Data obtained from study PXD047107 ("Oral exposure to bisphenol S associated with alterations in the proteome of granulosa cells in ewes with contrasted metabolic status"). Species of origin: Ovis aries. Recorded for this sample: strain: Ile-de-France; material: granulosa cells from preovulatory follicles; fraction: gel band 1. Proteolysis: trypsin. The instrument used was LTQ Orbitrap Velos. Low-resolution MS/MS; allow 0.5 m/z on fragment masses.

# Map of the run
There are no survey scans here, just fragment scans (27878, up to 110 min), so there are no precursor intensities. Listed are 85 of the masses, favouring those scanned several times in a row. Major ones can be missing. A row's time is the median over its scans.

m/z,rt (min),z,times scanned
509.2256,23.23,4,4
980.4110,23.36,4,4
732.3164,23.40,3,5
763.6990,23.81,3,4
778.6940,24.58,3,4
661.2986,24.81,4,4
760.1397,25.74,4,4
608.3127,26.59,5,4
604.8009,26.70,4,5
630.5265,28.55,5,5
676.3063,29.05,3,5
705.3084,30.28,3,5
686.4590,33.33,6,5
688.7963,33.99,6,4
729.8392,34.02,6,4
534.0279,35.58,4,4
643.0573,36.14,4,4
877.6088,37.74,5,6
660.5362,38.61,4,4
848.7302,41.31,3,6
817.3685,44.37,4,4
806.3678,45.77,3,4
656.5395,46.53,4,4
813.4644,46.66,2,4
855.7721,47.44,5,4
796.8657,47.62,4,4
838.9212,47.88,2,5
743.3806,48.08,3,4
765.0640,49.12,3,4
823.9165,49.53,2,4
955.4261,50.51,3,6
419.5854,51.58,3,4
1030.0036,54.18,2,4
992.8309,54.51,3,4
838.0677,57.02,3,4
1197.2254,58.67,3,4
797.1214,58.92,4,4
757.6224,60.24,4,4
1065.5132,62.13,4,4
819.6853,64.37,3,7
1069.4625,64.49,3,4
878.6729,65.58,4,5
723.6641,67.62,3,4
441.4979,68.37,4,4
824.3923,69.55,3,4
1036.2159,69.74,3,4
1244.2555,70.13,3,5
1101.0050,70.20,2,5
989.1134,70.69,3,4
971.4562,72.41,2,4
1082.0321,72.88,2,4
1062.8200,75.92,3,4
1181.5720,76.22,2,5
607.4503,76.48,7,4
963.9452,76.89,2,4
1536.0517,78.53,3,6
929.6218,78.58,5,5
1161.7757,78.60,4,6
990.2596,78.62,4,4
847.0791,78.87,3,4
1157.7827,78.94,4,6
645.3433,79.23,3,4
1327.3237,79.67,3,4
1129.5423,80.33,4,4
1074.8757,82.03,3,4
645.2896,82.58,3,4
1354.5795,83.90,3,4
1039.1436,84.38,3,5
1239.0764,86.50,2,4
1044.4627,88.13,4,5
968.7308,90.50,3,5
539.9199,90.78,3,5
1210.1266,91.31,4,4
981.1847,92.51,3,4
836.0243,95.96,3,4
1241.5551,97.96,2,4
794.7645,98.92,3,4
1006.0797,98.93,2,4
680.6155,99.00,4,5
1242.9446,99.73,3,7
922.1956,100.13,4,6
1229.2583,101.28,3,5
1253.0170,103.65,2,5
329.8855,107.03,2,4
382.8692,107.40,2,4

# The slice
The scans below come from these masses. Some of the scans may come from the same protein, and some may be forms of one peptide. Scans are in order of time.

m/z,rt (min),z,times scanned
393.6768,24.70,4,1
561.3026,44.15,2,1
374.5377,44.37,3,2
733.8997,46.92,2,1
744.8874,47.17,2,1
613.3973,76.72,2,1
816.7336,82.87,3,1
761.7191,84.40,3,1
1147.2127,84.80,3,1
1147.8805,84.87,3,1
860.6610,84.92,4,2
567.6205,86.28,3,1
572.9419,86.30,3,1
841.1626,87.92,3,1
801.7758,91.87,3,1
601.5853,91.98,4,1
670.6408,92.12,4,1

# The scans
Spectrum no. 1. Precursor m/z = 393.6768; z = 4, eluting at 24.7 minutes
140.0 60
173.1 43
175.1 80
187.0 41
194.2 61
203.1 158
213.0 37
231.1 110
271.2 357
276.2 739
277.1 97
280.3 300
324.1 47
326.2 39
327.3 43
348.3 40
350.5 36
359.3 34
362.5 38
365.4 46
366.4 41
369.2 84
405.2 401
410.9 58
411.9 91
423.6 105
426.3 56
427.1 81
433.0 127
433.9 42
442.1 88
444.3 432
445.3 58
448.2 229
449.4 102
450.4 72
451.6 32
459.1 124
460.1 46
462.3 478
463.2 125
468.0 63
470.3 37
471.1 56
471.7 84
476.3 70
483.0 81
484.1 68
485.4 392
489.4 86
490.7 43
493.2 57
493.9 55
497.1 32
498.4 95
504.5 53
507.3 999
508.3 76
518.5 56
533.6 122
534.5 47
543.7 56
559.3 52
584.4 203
Peptide call: no reliable match

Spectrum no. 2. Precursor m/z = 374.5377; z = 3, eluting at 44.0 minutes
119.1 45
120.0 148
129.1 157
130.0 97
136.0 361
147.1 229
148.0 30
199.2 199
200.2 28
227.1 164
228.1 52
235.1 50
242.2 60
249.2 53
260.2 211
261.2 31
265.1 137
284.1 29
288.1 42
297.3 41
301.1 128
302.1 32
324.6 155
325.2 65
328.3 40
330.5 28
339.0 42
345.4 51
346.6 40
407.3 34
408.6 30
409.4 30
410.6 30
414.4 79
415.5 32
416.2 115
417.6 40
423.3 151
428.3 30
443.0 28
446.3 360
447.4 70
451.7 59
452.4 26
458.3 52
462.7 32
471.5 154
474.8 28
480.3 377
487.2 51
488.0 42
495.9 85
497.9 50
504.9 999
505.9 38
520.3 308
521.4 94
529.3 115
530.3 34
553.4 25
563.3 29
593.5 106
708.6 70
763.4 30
Peptide call: LYHDFSVLK 0.99
Marked peaks:
- y8++, 504.9
- immonium Y, 136.0
- y4, 446.3
- y1, 147.1
- y2, 260.2
- y1-H2O, 129.1
- immonium F, 120.0
- b4++, 265.1
- b4, 529.3
- y5, 593.5
- y8-H2O++, 495.9
- y4 13C, 447.4
- y6, 708.6
- a2, 249.2
- y5++, 297.3
- b4 13C, 530.3
- b6, 763.4

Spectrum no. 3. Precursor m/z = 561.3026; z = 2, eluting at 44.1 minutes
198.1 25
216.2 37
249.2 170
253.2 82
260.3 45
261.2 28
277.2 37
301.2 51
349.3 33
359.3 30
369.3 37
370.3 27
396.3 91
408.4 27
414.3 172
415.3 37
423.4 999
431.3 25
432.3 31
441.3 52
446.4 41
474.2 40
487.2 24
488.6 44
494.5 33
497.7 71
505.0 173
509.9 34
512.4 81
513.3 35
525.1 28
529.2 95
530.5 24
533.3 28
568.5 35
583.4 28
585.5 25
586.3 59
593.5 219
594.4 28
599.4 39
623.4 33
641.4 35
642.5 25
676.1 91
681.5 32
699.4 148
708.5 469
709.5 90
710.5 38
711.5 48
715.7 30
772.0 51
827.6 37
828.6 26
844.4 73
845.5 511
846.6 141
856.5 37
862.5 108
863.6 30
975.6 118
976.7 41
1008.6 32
The same neutral mass as scan 2, in a different charge state and at about the same time. The peaks in common include that scan's b4, y2, y4, y5, y6 and y8++.
Peptide call: LYHDFSVLK 0.99
Marked peaks:
- y7++, 423.4
- y7, 845.5
- y6, 708.5
- y5, 593.5
- y8++, 505.0
- b3, 414.3
- a2, 249.2
- y7 13C, 846.6
- b8, 975.6
- b7, 862.5
- b4, 529.2
- b3-H2O, 396.3
- y6 13C, 709.5
- y2, 260.3
- y4, 446.4
- b8 13C, 976.7
- b3 13C, 415.3
- b2, 277.2
- y7-H2O, 827.6
- y8, 1008.6
- y3, 359.3
- b7 13C, 863.6
- y5 13C, 594.4

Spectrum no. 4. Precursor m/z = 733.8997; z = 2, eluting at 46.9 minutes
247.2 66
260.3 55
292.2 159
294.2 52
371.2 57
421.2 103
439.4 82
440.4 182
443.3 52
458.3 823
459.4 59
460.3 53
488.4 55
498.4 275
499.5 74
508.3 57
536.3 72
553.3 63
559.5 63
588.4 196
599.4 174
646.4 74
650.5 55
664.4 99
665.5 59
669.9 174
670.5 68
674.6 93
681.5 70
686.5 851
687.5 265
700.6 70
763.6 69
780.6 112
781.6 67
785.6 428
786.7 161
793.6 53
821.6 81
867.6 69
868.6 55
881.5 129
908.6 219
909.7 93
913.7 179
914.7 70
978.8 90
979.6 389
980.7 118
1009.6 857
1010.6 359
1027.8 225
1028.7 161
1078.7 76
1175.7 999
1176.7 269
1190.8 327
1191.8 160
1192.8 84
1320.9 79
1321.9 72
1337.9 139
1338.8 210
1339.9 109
Peptide call: KYPVASFTDPTLK 0.99
Marked peaks:
- y11, 1175.7
- b9, 1009.6
- y4, 458.3
- y9, 979.6
- b9 13C, 1010.6
- y11 13C, 1176.7
- y8, 908.6
- y12, 1338.8
- y11++, 588.4
- y4-H2O, 440.4
- y12++, 669.9
- b2, 292.2
- y9 13C, 980.7
- y12 13C, 1339.9
- y6, 674.6
- y8 13C, 909.7
- y7, 821.6
- b6, 646.4
- b5, 559.5
- y4 13C, 459.4
- b3-H2O, 371.2
- b4, 488.4
- y2, 260.3
- b7, 793.6

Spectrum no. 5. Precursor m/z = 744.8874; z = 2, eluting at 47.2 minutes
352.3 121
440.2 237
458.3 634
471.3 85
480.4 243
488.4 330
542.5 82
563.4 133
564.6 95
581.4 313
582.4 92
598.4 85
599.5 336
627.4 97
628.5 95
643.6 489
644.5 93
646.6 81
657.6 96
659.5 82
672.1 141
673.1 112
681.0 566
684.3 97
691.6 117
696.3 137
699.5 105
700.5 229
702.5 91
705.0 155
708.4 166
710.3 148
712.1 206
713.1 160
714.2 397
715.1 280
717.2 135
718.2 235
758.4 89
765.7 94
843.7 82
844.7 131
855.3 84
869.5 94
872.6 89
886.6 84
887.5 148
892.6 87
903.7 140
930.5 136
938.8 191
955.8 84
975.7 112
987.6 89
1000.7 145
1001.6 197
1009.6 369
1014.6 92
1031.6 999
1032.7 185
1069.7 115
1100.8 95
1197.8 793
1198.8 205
Against scan 4, this peptide measures about 21.98 Da heavier. The peaks in common include that scan's b4, b6 and y4. Moved by the same mass: scan 4's b9 to 1031.6, y6 to 696.3, y8 to 930.5, y9 to 1001.6, y11 to 1197.8.
Peptide call: KYPVASFTDPTLK + a sodium ion in place of a proton (+21.982 Da) (site open) 0.90
Marked peaks:
- b9, 1031.6
- y11, 1197.8
- y4, 458.3
- y12++, 681.0
- y11++, 599.5
- b4, 488.4
- y11 13C, 1198.8
- y9, 1001.6
- b9 13C, 1032.7
- y6, 696.3
- y8, 930.5
- y10, 1100.8
- b4-NH3, 471.3
- b5-NH3, 542.5
- b6, 646.6

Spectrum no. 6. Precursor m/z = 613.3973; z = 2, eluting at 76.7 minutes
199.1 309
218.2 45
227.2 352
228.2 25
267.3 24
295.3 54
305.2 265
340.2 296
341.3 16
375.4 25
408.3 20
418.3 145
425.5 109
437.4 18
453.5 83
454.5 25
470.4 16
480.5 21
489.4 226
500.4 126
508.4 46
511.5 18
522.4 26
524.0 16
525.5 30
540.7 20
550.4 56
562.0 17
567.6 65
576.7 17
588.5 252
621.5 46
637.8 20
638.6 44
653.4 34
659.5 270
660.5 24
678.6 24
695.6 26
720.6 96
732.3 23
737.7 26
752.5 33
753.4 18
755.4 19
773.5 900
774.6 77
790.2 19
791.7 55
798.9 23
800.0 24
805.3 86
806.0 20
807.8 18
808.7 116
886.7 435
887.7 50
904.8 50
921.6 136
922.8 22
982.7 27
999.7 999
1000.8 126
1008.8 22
Peptide call: LILLNAVALSAK 0.99
Marked peaks:
- y10, 999.7
- y8, 773.5
- y9, 886.7
- b2, 227.2
- a2, 199.1
- b3, 340.2
- y7, 659.5
- y3, 305.2
- y6, 588.5
- y5, 489.4
- y4, 418.3
- b9, 921.6
- y10++, 500.4
- y10 13C, 1000.8
- b8, 808.7
- a4, 425.5
- b7-NH3, 720.6
- b4, 453.5
- y8 13C, 774.6
- b5, 567.6
- b5-NH3, 550.4
- b8-NH3, 791.7
- b9-NH3, 904.8
- y9 13C, 887.7
- b6-NH3, 621.5
- y2, 218.2
- b6, 638.6
- y10-NH3, 982.7
- b7, 737.7
- b4 13C, 454.5
- y7 13C, 660.5
- b9 13C, 922.8
- b10, 1008.8

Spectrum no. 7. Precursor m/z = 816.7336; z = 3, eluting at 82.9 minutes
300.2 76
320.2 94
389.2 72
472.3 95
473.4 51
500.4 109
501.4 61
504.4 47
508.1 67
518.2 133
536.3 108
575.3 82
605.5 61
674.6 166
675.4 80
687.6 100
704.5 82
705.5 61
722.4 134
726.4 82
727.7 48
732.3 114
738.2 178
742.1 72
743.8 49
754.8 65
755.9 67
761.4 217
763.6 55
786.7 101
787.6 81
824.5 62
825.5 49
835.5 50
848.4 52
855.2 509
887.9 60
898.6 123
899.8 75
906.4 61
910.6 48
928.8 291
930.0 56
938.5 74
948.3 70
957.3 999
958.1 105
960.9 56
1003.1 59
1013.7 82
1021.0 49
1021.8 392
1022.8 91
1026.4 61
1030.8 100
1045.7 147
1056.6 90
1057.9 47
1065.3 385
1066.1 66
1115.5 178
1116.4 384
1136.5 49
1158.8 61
Peptide call: AFTSEGFTSFSQIFHSSDLAIR 0.99
Marked peaks:
- y17++, 957.3
- y15++, 855.2
- y18++, 1021.8
- y19++, 1065.3
- y16++, 928.8
- y7, 761.4
- y20++, 1115.5
- y6, 674.6
- y9, 1045.7
- b7-H2O, 722.4
- b5-H2O, 518.2
- y8, 898.6
- b5, 536.3
- y12++, 687.6
- y4, 472.3
- b3, 320.2
- b6-H2O, 575.3
- y6 13C, 675.4
- y8 13C, 899.8
- b4-H2O, 389.2
- y10, 1158.8

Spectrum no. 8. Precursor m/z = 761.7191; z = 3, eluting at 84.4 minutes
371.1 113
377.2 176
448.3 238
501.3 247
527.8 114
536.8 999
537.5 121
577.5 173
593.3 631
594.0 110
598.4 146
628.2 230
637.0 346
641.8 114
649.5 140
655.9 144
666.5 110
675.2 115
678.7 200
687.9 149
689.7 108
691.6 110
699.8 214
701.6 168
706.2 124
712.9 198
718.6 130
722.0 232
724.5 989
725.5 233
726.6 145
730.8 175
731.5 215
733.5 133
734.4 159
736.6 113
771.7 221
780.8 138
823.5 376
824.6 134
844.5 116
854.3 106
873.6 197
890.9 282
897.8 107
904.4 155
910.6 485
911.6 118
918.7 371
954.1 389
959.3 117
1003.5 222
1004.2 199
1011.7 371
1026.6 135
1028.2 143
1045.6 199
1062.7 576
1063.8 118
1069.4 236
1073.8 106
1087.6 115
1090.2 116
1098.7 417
Peptide call: HHLQDLEQALSTSVFEAVMK 0.99
Marked peaks:
- b9++, 536.8
- y6, 724.5
- b10++, 593.3
- y8, 910.6
- y10, 1098.7
- b17++, 954.1
- y7, 823.5
- b16++, 918.7
- y9, 1011.7
- b11++, 637.0
- b8++, 501.3
- y4, 448.3
- b19++, 1069.4
- y6 13C, 725.5
- b7, 873.6
- y3, 377.2
- y5, 577.5
- y7 13C, 824.6
- y13++, 706.2
- y8 13C, 911.6
- y12++, 641.8
- b15++, 854.3
- y19++, 1073.8

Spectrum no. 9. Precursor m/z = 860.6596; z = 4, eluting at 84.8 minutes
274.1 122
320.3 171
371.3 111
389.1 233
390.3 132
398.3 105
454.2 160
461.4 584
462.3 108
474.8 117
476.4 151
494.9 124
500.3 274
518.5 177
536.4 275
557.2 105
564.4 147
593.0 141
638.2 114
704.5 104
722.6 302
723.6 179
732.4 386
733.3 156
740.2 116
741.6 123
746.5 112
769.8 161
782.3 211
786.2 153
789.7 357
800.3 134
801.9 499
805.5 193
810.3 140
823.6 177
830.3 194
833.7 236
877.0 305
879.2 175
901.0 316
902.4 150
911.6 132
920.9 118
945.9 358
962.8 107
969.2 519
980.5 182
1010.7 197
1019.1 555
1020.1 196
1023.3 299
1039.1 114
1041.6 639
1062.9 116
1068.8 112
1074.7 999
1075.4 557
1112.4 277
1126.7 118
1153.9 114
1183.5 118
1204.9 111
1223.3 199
Relative to scan 7, this peptide measures about 991.43 Da heavier. Shared peaks include scan 7's b3 and b5. Shifted by that mass, divided by the ion's charge: that scan's y12++ to 1183.5 (y21++ here).
Peptide call: AFTSEGFTSFSQIFHSSDLAIRDTFADASQR 0.99
Marked peaks:
- y29+++, 1074.7
- y4, 461.4
- b10 or y19++, 1075.4
- y18++, 1019.1
- y26+++, 969.2
- y13++, 732.4
- y17++, 945.9
- y24+++, 901.0
- y16++, 877.0
- b5, 536.4
- y15++, 833.7
- y9, 1010.7
- b16-H2O++, 879.2
- b3, 320.3
- y21++, 1183.5
- y4 13C, 462.3

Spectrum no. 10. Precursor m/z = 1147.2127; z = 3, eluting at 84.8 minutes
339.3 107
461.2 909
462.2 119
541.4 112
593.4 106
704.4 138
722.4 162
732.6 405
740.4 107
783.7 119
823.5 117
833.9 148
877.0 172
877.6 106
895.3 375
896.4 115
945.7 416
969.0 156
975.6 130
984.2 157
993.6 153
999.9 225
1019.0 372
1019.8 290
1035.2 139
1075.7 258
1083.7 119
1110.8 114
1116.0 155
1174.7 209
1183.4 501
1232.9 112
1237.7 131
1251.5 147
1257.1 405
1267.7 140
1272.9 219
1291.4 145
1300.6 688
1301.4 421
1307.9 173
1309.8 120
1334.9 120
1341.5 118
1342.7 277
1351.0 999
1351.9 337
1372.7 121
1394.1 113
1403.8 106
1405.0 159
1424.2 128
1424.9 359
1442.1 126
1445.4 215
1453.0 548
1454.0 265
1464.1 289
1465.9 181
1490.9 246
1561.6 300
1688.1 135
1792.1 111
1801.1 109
Same neutral mass as scan 9, in a different charge state and at about the same time. The peaks in common include scan 9's y4, y13++, y16++, y17++, y18++, y21++ and y26+++.
Peptide call: AFTSEGFTSFSQIFHSSDLAIRDTFADASQR 0.90
Marked peaks:
- y12 or y24++, 1351.0
- y4, 461.2
- y23++, 1300.6
- y26++, 1453.0
- y21++, 1183.4
- y17++, 945.7
- y13++, 732.6
- y22++, 1257.1
- y8 or y24-H2O+++, 895.3
- y18++, 1019.0
- y13, 1464.1
- b10 or y19++, 1075.7
- y16++, 877.0
- b7-H2O, 722.4
- y26+++, 969.0
- y9-NH3, 993.6
- y23-H2O++, 1291.4
- b15, 1688.1
- y4 13C, 462.2
- b8-H2O, 823.5
- b7, 740.4
- b6, 593.4
- b13, 1403.8

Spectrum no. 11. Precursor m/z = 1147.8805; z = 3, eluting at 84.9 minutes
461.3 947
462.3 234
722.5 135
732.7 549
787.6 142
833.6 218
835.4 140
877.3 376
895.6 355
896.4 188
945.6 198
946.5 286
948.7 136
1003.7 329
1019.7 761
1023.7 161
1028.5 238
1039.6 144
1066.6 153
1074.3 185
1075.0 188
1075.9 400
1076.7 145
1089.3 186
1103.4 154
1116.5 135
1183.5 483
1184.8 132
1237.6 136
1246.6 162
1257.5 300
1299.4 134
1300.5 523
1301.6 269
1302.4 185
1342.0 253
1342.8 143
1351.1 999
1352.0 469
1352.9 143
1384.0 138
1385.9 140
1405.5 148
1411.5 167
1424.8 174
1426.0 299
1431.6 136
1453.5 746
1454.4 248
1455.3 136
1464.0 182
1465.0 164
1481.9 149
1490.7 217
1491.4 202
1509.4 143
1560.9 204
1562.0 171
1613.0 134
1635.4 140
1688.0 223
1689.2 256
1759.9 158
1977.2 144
Peptide call: AFTSEGFTSFSQIFHSSDLAIRDTFADASQ[Deamidated]R isolated at M+1 0.85
Marked peaks:
- y24++, 1351.1
- y18++, 1019.7
- y26++, 1453.5
- y23++, 1300.5
- y21++, 1183.5
- b10, 1075.9
- y22++, 1257.5
- b15 13C, 1689.2
- b15, 1688.0
- y25++, 1424.8
- b10 13C, 1076.7
- b18, 1977.2
- b13-H2O, 1385.9
- b7-H2O, 722.5

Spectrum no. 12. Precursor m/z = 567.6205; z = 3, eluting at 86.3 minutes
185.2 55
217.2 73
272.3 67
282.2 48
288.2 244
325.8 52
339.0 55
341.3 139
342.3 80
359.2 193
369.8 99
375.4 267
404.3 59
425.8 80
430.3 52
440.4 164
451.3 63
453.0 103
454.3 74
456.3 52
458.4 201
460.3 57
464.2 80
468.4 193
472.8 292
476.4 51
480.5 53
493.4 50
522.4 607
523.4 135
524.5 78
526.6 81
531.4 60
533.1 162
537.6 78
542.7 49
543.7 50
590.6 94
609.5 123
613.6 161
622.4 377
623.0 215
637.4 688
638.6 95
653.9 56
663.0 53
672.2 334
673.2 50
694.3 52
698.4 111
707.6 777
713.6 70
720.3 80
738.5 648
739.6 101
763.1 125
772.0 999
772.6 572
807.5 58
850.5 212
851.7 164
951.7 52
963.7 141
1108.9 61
Peptide call: SAEAVLGEALTDFSLR, carrying a sodium ion in place of a proton (+21.982 Da) at an undetermined site 0.90
Marked peaks:
- y14++, 772.0
- y13++ or b14++, 707.6
- y5, 637.4
- y6, 738.5
- y4, 522.4
- y11++, 622.4
- y12++, 672.2
- y3, 375.4
- b3 or y2, 288.2
- b9, 850.5
- b5, 458.4
- b4, 359.2
- b5-H2O, 440.4
- b11++, 533.1
- y11-H2O++, 613.6
- b4-H2O, 341.3
- y4 13C, 523.4
- y14-H2O++, 763.1
- b14-H2O++ or y13-H2O++, 698.4
- y8-H2O++, 453.0
- y6 13C, 739.6
- y6++, 369.8
- y5 13C, 638.6
- b12++, 590.6
- b9++, 425.8
- y9++, 537.6
- y15++, 807.5
- y12-H2O++, 663.0
- a5, 430.3

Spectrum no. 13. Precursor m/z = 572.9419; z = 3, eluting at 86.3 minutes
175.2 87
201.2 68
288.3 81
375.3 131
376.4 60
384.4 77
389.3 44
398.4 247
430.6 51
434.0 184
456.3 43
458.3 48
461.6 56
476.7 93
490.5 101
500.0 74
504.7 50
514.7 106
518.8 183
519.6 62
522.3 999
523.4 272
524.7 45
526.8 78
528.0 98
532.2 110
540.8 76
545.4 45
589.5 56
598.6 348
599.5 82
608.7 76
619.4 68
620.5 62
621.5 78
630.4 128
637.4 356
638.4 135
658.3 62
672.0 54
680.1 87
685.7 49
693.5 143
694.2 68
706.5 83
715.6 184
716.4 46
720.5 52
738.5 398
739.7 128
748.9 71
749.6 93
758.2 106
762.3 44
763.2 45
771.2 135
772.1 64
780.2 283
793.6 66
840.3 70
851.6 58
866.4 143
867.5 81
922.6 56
Relative to scan 12, this peptide measures about 15.96 Da heavier. Recurring here: scan 12's b5, y3, y4, y5 and y6. Moved by the same mass, divided by the ion's charge: scan 12's b9 to 866.4, b9++ to 434.0, b11++ to 540.8, b12++ to 598.6, y9++ to 545.4.
Peptide call: SAEAVLGEALTDFSLR and a calcium ion in place of two protons (+37.947 Da), position not fixed by the fragments 0.90
Marked peaks:
- y4, 522.3
- y6, 738.5
- y5, 637.4
- b12++, 598.6
- y14++, 780.2
- y4 13C, 523.4
- b8++, 398.4
- b9++, 434.0
- y13++ or b14++, 715.6
- b9, 866.4
- y5 13C, 638.4
- y3, 375.3
- y11++, 630.4
- b10++, 490.5
- y1, 175.2
- y12++, 680.1
- b14-H2O++ or y13-H2O++, 706.5
- y2, 288.3
- b9 13C, 867.5
- b11++, 540.8
- y5-H2O, 619.4
- y7, 851.6
- y8, 922.6
- y6-H2O, 720.5
- b5, 458.3
- y9++, 545.4

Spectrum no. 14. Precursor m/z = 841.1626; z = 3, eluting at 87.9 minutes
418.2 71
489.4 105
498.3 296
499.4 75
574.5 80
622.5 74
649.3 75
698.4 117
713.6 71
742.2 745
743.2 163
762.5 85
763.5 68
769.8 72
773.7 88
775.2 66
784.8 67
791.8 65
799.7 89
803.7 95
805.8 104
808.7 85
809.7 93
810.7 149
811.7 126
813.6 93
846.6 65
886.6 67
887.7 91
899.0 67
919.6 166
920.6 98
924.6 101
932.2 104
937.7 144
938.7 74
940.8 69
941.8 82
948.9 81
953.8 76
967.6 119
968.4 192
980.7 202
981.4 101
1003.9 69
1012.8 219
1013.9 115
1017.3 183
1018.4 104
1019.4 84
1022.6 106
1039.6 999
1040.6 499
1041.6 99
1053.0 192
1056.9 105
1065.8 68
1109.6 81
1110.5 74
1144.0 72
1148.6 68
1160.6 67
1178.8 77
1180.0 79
Compared with scan 6, this peptide measures about 1295.69 Da heavier. The peaks in common include scan 6's y4, y5 and y9.
Peptide call: RLLDSLPEDTRLILLNAVALSAK 0.99
Marked peaks:
- b9, 1039.6
- y14++, 742.2
- b9 13C, 1040.6
- b4, 498.3
- y19++, 1012.8
- b18++, 1017.3
- b17++, 967.6
- b6, 698.4
- y5, 489.4
- b16++, 932.2
- b8, 924.6
- b14-H2O++, 809.7
- y15++, 799.7
- b4 13C, 499.4
- y4, 418.2
- y9, 886.6

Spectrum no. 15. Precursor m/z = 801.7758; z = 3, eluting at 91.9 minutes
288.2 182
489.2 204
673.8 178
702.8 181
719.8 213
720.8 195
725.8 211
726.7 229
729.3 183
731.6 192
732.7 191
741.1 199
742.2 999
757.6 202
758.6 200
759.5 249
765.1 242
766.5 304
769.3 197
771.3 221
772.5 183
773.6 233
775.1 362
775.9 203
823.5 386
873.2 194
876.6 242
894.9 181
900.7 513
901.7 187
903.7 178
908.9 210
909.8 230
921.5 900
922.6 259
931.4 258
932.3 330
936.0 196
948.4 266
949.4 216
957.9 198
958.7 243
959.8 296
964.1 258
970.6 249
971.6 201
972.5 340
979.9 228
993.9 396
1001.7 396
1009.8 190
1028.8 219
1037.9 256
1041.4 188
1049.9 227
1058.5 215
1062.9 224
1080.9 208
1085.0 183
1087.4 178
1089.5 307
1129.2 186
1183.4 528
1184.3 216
Relative to scan 14, the neutral mass is about 118.16 Da lighter. Shared peaks include that scan's y5 and y14++. Shifted by that mass, divided by the ion's charge: that scan's b9 to 921.5 (b8 here), b16++ to 873.2 (b15++ here), b17++ to 908.9 (b16++ here).
Peptide call: LLDSLPEDTRLILLNAVALSAK + a calcium ion in place of two protons (+37.947 Da) (site open) 0.90
Marked peaks:
- y14++, 742.2
- b8, 921.5
- b18++, 993.9
- y20++, 1089.5
- b8 13C, 922.6
- b13++, 759.5
- y8, 773.6
- y20+++, 726.7
- b16++, 908.9
- y5, 489.2
- b15++, 873.2
- b21++, 1129.2
- y3-NH3, 288.2
- b12++, 702.8

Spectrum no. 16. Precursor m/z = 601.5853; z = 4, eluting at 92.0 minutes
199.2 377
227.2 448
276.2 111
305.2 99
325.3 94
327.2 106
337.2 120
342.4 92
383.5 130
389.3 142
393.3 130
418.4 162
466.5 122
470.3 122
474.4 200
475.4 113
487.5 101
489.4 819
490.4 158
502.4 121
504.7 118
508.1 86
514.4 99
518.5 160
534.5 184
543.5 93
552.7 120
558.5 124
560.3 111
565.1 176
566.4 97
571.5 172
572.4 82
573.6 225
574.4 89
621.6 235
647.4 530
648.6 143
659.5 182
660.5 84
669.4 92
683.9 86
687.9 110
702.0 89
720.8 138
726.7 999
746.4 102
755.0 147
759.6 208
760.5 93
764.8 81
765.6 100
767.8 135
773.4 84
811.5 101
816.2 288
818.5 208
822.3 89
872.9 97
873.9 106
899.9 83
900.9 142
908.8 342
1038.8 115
Peptide call: no reliable match

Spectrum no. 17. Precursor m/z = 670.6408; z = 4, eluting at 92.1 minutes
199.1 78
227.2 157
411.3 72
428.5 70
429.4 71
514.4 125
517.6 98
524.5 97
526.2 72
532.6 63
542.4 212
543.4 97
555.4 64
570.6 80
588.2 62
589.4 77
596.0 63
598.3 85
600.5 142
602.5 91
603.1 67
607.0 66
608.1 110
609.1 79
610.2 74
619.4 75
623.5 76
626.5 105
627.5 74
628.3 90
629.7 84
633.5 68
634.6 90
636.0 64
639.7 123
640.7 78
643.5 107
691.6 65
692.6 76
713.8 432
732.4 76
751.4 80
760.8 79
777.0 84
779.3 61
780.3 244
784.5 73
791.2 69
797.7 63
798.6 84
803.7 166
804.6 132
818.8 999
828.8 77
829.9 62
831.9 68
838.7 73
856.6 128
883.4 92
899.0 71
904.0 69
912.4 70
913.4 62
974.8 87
Peptide call: LLDSLPEDTRLILLNAVALSAKWK 0.98
Marked peaks:
- y22+++, 818.8
- y19+++ or y13++, 713.8
- y21+++, 780.3
- b5, 542.4
- y7, 803.7
- b2, 227.2
- y23+++, 856.6
- b6, 639.7
- b5-H2O, 524.5
- b5 13C, 543.4
- b8, 883.4
- y5-NH3, 602.5
- b18++, 974.8
- y6, 732.4
- y5, 619.4
- b4-H2O, 411.3
- b4, 429.4
- y4, 532.6

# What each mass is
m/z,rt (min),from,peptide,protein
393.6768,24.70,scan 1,not assigned,-
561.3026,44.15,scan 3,LYHDFSVLK,SERPING1
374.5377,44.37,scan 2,LYHDFSVLK,SERPING1
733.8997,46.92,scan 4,KYPVASFTDPTLK,SERPING1
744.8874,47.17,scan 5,KYPVASFTDPTLK with a sodium ion in place of a proton (+21.982 Da); the site is not settled,SERPING1
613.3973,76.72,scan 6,LILLNAVALSAK,SERPING1
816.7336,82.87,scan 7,AFTSEGFTSFSQIFHSSDLAIR,SERPING1
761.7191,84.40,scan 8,HHLQDLEQALSTSVFEAVMK,SERPING1
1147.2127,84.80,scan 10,AFTSEGFTSFSQIFHSSDLAIRDTFADASQR,SERPING1
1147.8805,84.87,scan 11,AFTSEGFTSFSQIFHSSDLAIRDTFADASQ[Deamidated]R isolated at M+1,SERPING1
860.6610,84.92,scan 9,AFTSEGFTSFSQIFHSSDLAIRDTFADASQR,SERPING1
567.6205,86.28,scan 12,SAEAVLGEALTDFSLR with a sodium ion in place of a proton (+21.982 Da); the site is not settled,SERPING1
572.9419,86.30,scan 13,"SAEAVLGEALTDFSLR and a calcium ion in place of two protons (+37.947 Da), position not fixed by the fragments",SERPING1
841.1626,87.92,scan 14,RLLDSLPEDTRLILLNAVALSAK,SERPING1
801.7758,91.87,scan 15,"LLDSLPEDTRLILLNAVALSAK and a calcium ion in place of two protons (+37.947 Da), position not fixed by the fragments",SERPING1
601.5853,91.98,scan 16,not assigned,-
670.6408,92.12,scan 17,LLDSLPEDTRLILLNAVALSAKWK,SERPING1

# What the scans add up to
- Scans 2, 3, 4, 5, 6, 7, 8, 9, 10, 11, 12, 13, 14, 15 and 17: 10 peptides of Uncharacterized protein (SERPING1, A0AC11EGN9). These scans cover residues 252-276, 327-357, 391-415, 444-456 and 480-499 of its 609 residues.